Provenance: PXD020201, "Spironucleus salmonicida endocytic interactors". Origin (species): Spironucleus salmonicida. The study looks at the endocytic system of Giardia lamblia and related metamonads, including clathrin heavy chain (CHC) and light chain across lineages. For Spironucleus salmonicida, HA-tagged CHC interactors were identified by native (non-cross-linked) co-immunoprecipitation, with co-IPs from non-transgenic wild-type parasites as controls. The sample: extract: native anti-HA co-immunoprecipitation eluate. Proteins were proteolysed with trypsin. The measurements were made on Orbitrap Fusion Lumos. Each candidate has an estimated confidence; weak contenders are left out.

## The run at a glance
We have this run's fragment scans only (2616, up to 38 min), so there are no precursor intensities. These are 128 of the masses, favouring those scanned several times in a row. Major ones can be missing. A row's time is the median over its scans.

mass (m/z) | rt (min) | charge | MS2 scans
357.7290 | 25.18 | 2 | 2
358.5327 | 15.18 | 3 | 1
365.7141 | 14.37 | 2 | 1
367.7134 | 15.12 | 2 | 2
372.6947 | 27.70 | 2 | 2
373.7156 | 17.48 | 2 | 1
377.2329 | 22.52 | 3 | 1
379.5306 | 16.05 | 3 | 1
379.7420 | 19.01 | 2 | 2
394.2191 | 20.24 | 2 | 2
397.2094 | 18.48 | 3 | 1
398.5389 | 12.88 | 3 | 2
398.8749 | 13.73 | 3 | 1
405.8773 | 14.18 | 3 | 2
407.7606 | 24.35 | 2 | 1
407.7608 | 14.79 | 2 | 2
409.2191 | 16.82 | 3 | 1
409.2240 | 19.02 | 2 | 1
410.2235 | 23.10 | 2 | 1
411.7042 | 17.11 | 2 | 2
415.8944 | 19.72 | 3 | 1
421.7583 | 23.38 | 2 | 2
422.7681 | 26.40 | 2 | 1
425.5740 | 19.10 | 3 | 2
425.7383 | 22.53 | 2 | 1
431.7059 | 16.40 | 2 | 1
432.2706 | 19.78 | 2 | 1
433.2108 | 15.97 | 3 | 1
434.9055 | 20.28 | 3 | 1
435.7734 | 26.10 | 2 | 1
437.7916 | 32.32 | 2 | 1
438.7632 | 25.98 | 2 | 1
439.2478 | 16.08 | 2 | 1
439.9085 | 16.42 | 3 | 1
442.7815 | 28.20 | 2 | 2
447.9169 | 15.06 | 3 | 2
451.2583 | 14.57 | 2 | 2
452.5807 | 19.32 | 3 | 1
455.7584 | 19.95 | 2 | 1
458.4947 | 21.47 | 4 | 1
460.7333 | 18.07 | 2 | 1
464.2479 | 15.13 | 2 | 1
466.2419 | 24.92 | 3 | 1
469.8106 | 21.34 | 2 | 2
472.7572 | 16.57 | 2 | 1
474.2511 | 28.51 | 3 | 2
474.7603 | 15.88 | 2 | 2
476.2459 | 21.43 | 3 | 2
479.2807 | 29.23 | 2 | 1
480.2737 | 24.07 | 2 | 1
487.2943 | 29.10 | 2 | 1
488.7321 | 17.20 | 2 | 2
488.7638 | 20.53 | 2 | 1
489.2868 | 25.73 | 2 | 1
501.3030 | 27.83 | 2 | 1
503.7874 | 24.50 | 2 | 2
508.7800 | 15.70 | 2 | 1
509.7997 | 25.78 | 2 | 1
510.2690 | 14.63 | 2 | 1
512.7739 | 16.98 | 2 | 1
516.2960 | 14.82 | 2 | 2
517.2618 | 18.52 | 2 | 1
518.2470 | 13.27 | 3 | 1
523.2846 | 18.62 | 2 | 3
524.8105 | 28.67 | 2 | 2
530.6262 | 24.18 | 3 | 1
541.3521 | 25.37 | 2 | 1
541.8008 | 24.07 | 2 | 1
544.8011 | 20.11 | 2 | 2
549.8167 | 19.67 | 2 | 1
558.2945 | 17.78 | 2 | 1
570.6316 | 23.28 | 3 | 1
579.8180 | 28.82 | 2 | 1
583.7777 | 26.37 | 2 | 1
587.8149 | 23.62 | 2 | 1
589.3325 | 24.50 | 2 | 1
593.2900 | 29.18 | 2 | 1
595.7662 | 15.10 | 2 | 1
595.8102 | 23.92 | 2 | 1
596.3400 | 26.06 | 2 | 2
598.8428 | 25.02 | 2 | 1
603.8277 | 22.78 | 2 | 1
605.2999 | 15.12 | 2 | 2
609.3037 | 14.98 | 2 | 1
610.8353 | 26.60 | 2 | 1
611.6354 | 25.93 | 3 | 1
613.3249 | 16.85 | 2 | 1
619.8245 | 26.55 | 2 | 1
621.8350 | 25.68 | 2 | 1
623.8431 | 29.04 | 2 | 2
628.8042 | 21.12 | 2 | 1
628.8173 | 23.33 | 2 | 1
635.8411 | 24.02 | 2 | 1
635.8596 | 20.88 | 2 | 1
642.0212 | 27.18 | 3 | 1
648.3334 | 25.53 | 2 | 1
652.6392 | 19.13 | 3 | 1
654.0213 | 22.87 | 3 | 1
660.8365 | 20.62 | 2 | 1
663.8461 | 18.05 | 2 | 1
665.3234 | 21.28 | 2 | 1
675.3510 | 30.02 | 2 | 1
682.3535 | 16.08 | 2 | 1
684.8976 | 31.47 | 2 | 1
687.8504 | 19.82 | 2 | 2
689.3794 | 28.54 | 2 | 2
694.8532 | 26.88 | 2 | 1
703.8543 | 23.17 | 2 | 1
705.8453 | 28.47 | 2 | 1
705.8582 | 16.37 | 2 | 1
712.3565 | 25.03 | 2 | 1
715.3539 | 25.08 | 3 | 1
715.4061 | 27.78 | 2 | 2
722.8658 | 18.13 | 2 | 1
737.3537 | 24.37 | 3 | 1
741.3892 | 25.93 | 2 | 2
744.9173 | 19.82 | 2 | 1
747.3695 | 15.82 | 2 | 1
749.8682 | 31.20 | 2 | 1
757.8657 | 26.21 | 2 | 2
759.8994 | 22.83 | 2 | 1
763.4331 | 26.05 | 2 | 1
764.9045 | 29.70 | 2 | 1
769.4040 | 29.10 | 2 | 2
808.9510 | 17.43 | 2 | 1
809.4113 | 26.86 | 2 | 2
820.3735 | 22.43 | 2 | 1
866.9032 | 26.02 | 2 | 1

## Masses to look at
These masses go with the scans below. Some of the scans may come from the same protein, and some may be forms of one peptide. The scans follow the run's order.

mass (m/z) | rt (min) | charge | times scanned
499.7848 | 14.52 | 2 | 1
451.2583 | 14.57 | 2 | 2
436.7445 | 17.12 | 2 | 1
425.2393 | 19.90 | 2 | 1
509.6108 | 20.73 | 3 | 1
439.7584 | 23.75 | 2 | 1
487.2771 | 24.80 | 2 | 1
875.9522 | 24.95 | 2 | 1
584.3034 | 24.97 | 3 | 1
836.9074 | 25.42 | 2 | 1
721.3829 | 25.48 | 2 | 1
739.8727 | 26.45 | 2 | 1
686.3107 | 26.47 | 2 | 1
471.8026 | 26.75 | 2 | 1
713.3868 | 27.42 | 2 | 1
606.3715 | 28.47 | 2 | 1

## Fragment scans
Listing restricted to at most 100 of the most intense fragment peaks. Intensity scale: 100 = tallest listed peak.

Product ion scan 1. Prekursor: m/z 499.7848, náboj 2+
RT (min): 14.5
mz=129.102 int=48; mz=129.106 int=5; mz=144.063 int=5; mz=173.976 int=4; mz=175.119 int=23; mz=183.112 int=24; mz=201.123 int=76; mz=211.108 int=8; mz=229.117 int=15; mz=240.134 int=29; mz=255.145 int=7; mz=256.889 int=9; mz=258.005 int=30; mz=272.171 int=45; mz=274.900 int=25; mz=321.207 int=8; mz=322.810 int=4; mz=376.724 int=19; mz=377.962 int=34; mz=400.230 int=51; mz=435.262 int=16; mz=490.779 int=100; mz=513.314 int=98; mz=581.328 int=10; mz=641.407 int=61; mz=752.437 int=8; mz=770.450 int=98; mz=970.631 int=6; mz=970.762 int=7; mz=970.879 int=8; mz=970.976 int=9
Candidates:
- EVEKLQPR | high, 99%
Peak identities:
  175.12 y1
  272.17 y2
  400.23 y3
  513.31 y4
  641.41 y5
  321.21 y5^2+
  770.45 y6
  435.26 y7^2+
  229.12 b2
  255.15 y2-NH3
  752.44 y6-H2O
  376.72 y6-H2O^2+
  211.11 b2-H2O
  581.33 b5-H2O
  201.12 a2
  490.78 precursor-H2O^2+

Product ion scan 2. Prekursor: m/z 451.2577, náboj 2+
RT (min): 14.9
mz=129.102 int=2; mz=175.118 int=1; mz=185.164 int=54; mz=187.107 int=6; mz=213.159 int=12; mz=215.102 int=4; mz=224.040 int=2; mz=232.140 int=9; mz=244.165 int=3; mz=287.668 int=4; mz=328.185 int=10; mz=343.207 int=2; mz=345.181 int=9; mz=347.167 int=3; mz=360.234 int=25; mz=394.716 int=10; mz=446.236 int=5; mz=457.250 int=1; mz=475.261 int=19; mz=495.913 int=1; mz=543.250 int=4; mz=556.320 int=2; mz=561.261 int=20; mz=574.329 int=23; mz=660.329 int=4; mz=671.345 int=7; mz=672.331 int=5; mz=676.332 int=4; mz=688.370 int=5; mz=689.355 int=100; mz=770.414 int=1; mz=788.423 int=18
Candidates:
- LVDVDGRK | high, 99%
Peak identities:
  360.23 y3
  475.26 y4
  574.33 y5
  287.67 y5^2+
  689.36 y6
  345.18 y6^2+
  788.42 y7
  394.72 y7^2+
  213.16 b2
  328.19 b3
  129.10 y1-H2O
  343.21 y3-NH3
  457.25 y4-H2O
  556.32 y5-H2O
  671.35 y6-H2O
  672.33 y6-NH3
  770.41 y7-H2O
  185.16 a2
  187.11 int VD-CO
  215.10 int VD

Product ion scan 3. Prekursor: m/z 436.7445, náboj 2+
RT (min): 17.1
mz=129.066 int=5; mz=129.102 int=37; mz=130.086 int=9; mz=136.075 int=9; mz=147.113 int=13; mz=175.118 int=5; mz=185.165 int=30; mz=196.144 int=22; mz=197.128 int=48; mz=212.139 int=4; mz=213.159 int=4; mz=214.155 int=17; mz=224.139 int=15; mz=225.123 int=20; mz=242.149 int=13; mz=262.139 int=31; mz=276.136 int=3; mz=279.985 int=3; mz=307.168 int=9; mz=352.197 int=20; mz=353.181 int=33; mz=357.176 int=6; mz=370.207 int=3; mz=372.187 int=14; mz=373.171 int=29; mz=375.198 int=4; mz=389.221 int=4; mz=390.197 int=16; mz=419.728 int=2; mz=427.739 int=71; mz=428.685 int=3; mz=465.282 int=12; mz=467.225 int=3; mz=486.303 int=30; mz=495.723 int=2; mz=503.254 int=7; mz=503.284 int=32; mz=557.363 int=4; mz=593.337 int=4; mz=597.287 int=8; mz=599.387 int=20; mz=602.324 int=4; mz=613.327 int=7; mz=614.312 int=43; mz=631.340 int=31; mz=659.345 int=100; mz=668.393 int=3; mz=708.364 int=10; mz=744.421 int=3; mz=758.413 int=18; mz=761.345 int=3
Candidates:
- QLQLQDK | high, 98%
Peak identities:
  147.11 y1
  262.14 y2
  390.20 y3
  503.28 y4
  631.34 y5
  744.42 y6
  242.15 b2
  370.21 b3
  129.10 y1-H2O
  130.09 y1-NH3
  372.19 y3-H2O
  373.17 y3-NH3
  613.33 y5-H2O
  614.31 y5-NH3
  307.17 y5-H2O^2+
  224.14 b2-H2O
  225.12 b2-NH3
  352.20 b3-H2O
  353.18 b3-NH3
  465.28 b4-H2O
  593.34 b5-H2O
  708.36 b6-H2O
  214.16 a2
  427.74 precursor-H2O^2+
  357.18 int LQD
Another precursor seems to contribute: IVGVQAER (2+), giving y1 175.12, b2 213.16, y3 375.20, y4 503.25, y5 602.32, y6 659.35, y7 758.41

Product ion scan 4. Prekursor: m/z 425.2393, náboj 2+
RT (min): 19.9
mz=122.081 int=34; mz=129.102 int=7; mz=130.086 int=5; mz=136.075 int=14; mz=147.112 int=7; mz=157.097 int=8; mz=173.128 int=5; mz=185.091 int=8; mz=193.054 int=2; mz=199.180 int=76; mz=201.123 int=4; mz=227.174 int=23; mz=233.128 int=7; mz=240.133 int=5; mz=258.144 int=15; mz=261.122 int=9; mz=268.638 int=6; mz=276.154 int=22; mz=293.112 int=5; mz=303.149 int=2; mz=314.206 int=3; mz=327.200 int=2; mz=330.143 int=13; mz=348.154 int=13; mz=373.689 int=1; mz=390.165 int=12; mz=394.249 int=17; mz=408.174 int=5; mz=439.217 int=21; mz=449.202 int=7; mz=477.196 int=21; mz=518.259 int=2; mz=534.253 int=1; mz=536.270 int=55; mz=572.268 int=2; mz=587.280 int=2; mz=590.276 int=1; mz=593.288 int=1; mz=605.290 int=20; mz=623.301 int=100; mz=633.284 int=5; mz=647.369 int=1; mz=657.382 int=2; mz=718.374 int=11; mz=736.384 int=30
Candidates:
- LLSPYEK | fairly high, 95%
Peak identities:
  147.11 y1
  276.15 y2
  439.22 y3
  536.27 y4
  268.64 y4^2+
  623.30 y5
  736.38 y6
  227.17 b2
  314.21 b3
  129.10 y1-H2O
  130.09 y1-NH3
  258.14 y2-H2O
  518.26 y4-H2O
  605.29 y5-H2O
  303.15 y5-H2O^2+
  718.37 y6-H2O
  199.18 a2
  157.10 int SP-CO
  173.13 int LS-CO
  185.09 int SP
  201.12 int LS
  233.13 int PY-CO
  261.12 int PY
  293.11 int YE
  330.14 int SPY-H2O
  348.15 int SPY
  390.17 int PYE
  477.20 int SPYE
  136.08 imm Y

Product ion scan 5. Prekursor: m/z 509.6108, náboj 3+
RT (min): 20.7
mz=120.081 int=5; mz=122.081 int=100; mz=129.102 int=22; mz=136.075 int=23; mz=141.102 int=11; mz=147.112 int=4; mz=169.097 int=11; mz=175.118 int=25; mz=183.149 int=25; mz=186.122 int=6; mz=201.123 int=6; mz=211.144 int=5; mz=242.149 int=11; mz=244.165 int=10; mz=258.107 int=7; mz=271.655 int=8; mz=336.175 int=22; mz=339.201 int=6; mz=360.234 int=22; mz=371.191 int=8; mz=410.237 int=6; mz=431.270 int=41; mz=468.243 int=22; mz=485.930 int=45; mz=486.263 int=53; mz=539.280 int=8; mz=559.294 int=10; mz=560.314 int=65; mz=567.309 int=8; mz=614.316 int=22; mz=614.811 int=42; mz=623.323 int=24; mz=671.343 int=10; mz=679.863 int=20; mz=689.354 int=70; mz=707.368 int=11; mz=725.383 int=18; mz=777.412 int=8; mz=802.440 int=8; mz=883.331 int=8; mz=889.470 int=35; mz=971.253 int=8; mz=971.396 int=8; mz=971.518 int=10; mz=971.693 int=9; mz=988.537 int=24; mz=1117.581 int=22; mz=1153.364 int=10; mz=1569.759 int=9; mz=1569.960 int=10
Candidates:
- APIQEVSIEEAGKR | high, 99%
Peak identities:
  175.12 y1
  360.23 y3
  431.27 y4
  560.31 y5
  689.35 y6
  802.44 y7
  889.47 y8
  988.54 y9
  1117.58 y10
  559.29 y10^2+
  623.32 y11^2+
  679.86 y12^2+
  485.93 y13^3+
  169.10 b2
  410.24 b4
  539.28 b5
  725.38 b7
  271.66 y5-H2O^2+
  671.34 y6-H2O
  336.18 y6-H2O^2+
  971.52 y9-NH3
  486.26 y9-NH3^2+
  614.32 y11-H2O^2+
  614.81 y11-NH3^2+
  707.37 b7-H2O
  141.10 a2
  183.15 int PI-CO
  186.12 int GK
  201.12 int SI
  211.14 int PI
  242.15 int IQ
  258.11 int QE
  339.20 int PIQ
  371.19 int IQE
  468.24 int PIQE
  567.31 int PIQEV

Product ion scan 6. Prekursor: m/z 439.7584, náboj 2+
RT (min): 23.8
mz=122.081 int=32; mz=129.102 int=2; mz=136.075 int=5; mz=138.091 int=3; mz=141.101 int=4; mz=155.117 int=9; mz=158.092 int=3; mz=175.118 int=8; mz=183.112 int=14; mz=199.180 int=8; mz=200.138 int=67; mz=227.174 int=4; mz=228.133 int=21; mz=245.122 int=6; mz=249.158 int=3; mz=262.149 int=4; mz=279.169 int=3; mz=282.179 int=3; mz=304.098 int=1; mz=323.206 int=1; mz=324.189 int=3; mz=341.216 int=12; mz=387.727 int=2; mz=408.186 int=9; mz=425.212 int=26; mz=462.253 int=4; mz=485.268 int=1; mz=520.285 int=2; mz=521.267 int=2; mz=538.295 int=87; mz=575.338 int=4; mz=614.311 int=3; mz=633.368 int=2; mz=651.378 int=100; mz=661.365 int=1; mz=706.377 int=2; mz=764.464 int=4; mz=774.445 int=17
Candidates:
- NLIIYSR | high, 99%
Peak identities:
  175.12 y1
  262.15 y2
  425.21 y3
  538.30 y4
  651.38 y5
  764.46 y6
  228.13 b2
  341.22 b3
  158.09 y1-NH3
  245.12 y2-NH3
  408.19 y3-NH3
  520.29 y4-H2O
  521.27 y4-NH3
  633.37 y5-H2O
  323.21 b3-H2O
  324.19 b3-NH3
  200.14 a2
  199.18 int LI-CO
  227.17 int LI
  136.08 imm Y

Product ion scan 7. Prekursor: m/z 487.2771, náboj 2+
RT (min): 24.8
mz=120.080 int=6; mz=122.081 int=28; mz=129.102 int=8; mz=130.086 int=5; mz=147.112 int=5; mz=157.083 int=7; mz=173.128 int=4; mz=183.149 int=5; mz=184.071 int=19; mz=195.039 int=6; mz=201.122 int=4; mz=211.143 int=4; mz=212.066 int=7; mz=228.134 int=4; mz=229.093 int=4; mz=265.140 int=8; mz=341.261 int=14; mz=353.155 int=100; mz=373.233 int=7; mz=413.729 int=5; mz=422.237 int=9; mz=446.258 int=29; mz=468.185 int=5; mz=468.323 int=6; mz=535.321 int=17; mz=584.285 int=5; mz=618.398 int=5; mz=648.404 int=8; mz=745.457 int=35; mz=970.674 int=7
Candidates:
- NNPLLFQK | high, 99%
Peak identities:
  147.11 y1
  422.24 y3
  535.32 y4
  648.40 y5
  745.46 y6
  373.23 y6^2+
  229.09 b2
  129.10 y1-H2O
  130.09 y1-NH3
  212.07 b2-NH3
  120.08 imm F

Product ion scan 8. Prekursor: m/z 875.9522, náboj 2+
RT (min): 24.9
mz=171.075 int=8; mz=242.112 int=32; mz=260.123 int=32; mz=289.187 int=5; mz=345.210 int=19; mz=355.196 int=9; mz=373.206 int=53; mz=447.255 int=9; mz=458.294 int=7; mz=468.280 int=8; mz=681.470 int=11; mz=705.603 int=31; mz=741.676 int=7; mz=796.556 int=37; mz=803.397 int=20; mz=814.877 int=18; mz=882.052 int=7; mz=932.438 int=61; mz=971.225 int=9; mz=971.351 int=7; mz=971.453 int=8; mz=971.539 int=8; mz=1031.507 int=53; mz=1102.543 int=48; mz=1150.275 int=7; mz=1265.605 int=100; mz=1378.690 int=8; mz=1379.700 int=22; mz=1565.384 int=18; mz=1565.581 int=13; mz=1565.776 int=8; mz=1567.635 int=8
Candidates:
- STALIYAVENNQSAAAK | high, 99%
Peak identities:
  289.19 y3
  447.26 y5
  803.40 y8
  932.44 y9
  1031.51 y10
  1102.54 y11
  1265.61 y12
  1378.69 y13
  260.12 b3
  373.21 b4
  171.08 b2-H2O
  242.11 b3-H2O
  355.20 b4-H2O
  468.28 b5-H2O
  345.21 a4

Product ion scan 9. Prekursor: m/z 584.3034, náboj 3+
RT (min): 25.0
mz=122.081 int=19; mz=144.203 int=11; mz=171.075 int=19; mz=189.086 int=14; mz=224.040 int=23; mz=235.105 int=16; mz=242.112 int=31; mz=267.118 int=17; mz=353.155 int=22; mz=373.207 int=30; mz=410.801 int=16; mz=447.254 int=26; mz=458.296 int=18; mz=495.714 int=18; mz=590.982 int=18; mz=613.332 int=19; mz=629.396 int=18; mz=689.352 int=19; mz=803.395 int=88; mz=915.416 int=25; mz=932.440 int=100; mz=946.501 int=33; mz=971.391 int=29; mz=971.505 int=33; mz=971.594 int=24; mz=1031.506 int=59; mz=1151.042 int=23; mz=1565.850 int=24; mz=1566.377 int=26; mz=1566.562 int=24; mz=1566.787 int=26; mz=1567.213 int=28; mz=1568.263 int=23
Same neutral mass as scan 8, in a different charge state and at about the same time. Shared peaks include scan 8's b4, y5, y8, y9 and y10.
Candidates:
- STALIYAVENNQSAAAK | fairly high, 90%
Peak identities:
  447.25 y5
  689.35 y7
  803.40 y8
  932.44 y9
  1031.51 y10
  189.09 b2
  373.21 b4
  915.42 y9-NH3
  171.08 b2-H2O
  242.11 b3-H2O
  235.11 int YA

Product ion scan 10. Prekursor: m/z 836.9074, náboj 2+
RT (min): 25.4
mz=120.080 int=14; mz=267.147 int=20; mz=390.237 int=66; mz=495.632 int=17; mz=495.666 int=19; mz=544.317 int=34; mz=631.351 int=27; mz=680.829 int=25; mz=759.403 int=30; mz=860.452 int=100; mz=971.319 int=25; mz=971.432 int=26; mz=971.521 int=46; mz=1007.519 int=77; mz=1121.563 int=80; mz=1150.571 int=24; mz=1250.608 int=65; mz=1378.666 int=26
Candidates:
- FFQENFTQSGAIQR | high, 99%
Peak identities:
  544.32 y5
  631.35 y6
  759.40 y7
  860.45 y8
  1007.52 y9
  1121.56 y10
  1250.61 y11
  1378.67 y12
  680.83 y12-H2O^2+
  267.15 a2
  120.08 imm F

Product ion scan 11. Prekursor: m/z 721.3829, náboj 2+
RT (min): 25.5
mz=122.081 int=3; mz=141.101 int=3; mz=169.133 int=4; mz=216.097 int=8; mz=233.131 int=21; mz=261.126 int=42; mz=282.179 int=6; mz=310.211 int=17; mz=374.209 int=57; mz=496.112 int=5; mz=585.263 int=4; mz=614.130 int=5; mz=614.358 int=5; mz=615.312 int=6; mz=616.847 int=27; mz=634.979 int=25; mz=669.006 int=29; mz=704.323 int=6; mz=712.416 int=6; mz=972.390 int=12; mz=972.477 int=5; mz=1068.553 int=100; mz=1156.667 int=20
Candidates:
- M(+15.99)LIPSTTYATISK | low, 60%
Peak identities:
  1068.55 y10
  261.13 b2
  374.21 b3
  310.21 b3-CH4SO
  233.13 a2

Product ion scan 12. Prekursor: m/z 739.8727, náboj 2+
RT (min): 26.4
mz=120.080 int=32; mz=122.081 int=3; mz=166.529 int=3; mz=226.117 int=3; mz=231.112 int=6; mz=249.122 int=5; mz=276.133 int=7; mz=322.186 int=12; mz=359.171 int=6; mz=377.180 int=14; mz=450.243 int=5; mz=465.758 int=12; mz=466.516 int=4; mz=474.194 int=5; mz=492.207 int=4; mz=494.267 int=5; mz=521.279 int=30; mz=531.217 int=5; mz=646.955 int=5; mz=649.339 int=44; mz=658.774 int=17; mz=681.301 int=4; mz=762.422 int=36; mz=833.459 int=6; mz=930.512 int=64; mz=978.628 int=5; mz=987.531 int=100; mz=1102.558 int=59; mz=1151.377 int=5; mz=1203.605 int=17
Candidates:
- AGFTDGPALQAQFR | high, 99%
Peak identities:
  322.19 y2
  450.24 y3
  521.28 y4
  649.34 y5
  762.42 y6
  833.46 y7
  930.51 y8
  465.76 y8^2+
  987.53 y9
  494.27 y9^2+
  1102.56 y10
  1203.61 y11
  276.13 b3
  377.18 b4
  492.21 b5
  359.17 b4-H2O
  474.19 b5-H2O
  531.22 b6-H2O
  226.12 int GPA
  231.11 int FT-H2O
  249.12 int FT
  120.08 imm F

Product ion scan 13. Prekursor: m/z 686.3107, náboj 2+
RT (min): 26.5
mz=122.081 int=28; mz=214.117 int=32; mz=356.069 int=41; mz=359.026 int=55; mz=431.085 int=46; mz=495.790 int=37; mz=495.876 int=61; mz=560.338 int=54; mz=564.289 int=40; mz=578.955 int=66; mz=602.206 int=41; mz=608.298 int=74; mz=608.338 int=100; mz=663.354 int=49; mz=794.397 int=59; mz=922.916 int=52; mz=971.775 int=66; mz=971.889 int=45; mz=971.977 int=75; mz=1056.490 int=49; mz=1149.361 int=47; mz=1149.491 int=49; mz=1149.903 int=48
Candidates:
- NNSFDMVNFQR | fairly high, 85%
Peak identities:
  564.29 y4
  663.35 y5
  794.40 y6
  1056.49 y8

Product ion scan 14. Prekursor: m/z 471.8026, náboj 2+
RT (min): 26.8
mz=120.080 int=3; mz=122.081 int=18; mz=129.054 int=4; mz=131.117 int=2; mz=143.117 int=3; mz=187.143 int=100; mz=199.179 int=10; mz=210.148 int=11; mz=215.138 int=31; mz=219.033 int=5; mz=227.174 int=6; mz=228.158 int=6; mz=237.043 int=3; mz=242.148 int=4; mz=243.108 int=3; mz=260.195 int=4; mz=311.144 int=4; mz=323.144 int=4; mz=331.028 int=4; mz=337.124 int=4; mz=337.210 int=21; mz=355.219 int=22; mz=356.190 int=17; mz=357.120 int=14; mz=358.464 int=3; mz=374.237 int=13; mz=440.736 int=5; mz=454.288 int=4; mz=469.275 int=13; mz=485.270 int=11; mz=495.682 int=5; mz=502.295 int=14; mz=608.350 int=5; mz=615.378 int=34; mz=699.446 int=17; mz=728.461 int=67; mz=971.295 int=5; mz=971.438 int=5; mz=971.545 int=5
Candidates:
- TLLLQNIK | fairly high, 90%
Peak identities:
  260.20 y2
  374.24 y3
  502.30 y4
  615.38 y5
  728.46 y6
  215.14 b2
  485.27 y4-NH3
  187.14 a2
  199.18 int LL-CO
  227.17 int LL
  242.15 int LQ
  243.11 int QN
  356.19 int LQN
  469.28 int LLQN

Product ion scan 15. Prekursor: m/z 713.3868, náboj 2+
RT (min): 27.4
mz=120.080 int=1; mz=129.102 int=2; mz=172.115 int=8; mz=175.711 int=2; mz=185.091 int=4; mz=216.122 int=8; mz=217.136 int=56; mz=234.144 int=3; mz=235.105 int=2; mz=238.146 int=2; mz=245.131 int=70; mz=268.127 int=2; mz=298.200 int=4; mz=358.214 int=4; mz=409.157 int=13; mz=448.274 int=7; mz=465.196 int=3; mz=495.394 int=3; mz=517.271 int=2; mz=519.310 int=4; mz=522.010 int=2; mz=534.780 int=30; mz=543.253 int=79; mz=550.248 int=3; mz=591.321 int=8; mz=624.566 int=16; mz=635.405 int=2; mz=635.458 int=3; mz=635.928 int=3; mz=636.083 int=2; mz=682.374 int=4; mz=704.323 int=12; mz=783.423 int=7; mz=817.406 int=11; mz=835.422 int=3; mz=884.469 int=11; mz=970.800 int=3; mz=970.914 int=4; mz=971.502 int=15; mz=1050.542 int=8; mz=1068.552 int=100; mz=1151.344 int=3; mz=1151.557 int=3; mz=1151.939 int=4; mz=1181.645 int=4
Candidates:
- MLIPSTTYATISK | high, 99%
Peak identities:
  234.14 y2
  448.27 y4
  519.31 y5
  682.37 y6
  783.42 y7
  884.47 y8
  971.50 y9
  1068.55 y10
  534.78 y10^2+
  1181.65 y11
  591.32 y11^2+
  245.13 b2
  358.21 b3
  129.10 y1-H2O
  1050.54 y10-H2O
  217.14 a2
  185.09 int PS
  235.11 int YA
  550.25 int PSTTY

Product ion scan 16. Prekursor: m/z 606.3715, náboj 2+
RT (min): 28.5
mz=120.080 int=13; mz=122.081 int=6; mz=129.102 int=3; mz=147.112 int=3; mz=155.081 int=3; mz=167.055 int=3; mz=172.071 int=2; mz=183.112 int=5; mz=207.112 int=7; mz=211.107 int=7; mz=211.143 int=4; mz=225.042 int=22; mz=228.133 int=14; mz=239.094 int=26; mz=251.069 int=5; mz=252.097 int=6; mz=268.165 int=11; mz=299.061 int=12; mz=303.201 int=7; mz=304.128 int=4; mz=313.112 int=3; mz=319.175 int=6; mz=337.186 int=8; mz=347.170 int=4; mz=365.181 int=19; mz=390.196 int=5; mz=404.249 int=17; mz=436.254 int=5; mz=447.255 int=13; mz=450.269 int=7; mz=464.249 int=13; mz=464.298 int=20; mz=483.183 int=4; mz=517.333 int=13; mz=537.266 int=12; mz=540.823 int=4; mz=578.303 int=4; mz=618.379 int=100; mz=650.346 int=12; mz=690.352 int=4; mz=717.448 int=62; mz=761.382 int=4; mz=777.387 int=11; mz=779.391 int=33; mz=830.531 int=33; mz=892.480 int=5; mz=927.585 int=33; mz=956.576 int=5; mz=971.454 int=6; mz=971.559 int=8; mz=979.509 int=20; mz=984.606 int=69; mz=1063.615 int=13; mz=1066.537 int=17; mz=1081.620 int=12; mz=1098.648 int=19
Candidates:
- INGPLVTITGVK | high, 99%
Peak identities:
  147.11 y1
  303.20 y3
  404.25 y4
  517.33 y5
  618.38 y6
  717.45 y7
  830.53 y8
  927.59 y9
  464.30 y9^2+
  984.61 y10
  1098.65 y11
  228.13 b2
  129.10 y1-H2O
  1081.62 y11-NH3
  540.82 y11-H2O^2+
  211.11 b2-NH3
  365.18 b4-NH3
  155.08 int GP
  172.07 int NG
  211.14 int PL
  268.17 int GPL
Another precursor seems to contribute: FSSIEIFNEK (2+), giving y3 390.20, y4 537.27, y5 650.35, y6 779.39, y7 892.48, y8 979.51, y9 1066.54

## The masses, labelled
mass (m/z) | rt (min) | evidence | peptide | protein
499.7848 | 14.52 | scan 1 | EVEKLQPR | Ankyrin repeat-containing protein (V6LZM0)
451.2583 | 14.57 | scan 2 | LVDVDGRK | Vacuolar ATP synthase subunit B (V6LQL3)
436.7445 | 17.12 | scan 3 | QLQLQDK | Ankyrin repeat-containing protein (V6LZM0)
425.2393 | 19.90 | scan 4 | LLSPYEK | Ankyrin repeat-containing protein (V6LZM0)
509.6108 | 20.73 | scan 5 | APIQEVSIEEAGKR | Ankyrin repeat-containing protein (V6LZM0)
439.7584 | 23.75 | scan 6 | NLIIYSR | Vacuolar ATP synthase subunit B (V6LQL3)
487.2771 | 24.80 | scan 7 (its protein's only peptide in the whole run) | NNPLLFQK | Uncharacterized protein (V6LTW0) (rests on one peptide)
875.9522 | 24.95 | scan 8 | STALIYAVENNQSAAAK | Ankyrin repeat-containing protein (V6LZM0)
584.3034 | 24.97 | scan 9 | STALIYAVENNQSAAAK | Ankyrin repeat-containing protein (V6LZM0)
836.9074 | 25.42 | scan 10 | FFQENFTQSGAIQR | Vacuolar ATP synthase subunit B (V6LQL3)
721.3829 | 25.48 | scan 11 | M(+15.99)LIPSTTYATISK (uncertain) | Vacuolar ATP synthase subunit B (V6LQL3), if the peptide is right
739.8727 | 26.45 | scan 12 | AGFTDGPALQAQFR | NHL repeat-containing protein (V6M7L4)
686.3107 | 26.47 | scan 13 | NNSFDMVNFQR | NHL repeat-containing protein (V6M7L4)
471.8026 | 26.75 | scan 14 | TLLLQNIK | NHL repeat-containing protein (V6M7L4)
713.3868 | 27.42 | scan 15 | MLIPSTTYATISK | Vacuolar ATP synthase subunit B (V6LQL3)
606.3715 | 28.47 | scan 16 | INGPLVTITGVK | Vacuolar ATP synthase subunit B (V6LQL3)

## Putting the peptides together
- Scans 1, 3, 4, 5, 8 and 9: 5 peptides of Ankyrin repeat-containing protein (SS50377_10401, V6LZM0). These scans cover residues 36-52, 84-90, 327-334, 462-475 and 665-671 of its 807 residues.
- Scans 2, 6, 10, 15 and 16: 5 peptides of Vacuolar ATP synthase subunit B (SS50377_13022, V6LQL3). These scans cover residues 1-25, 173-180, 204-217 and 383-389 of its 555 residues. Scan 11 may belong here too.
- Scans 12, 13 and 14: 3 peptides of NHL repeat-containing protein (SS50377_10202, V6M7L4). These scans cover residues 107-114, 199-212 and 382-392 of its 637 residues.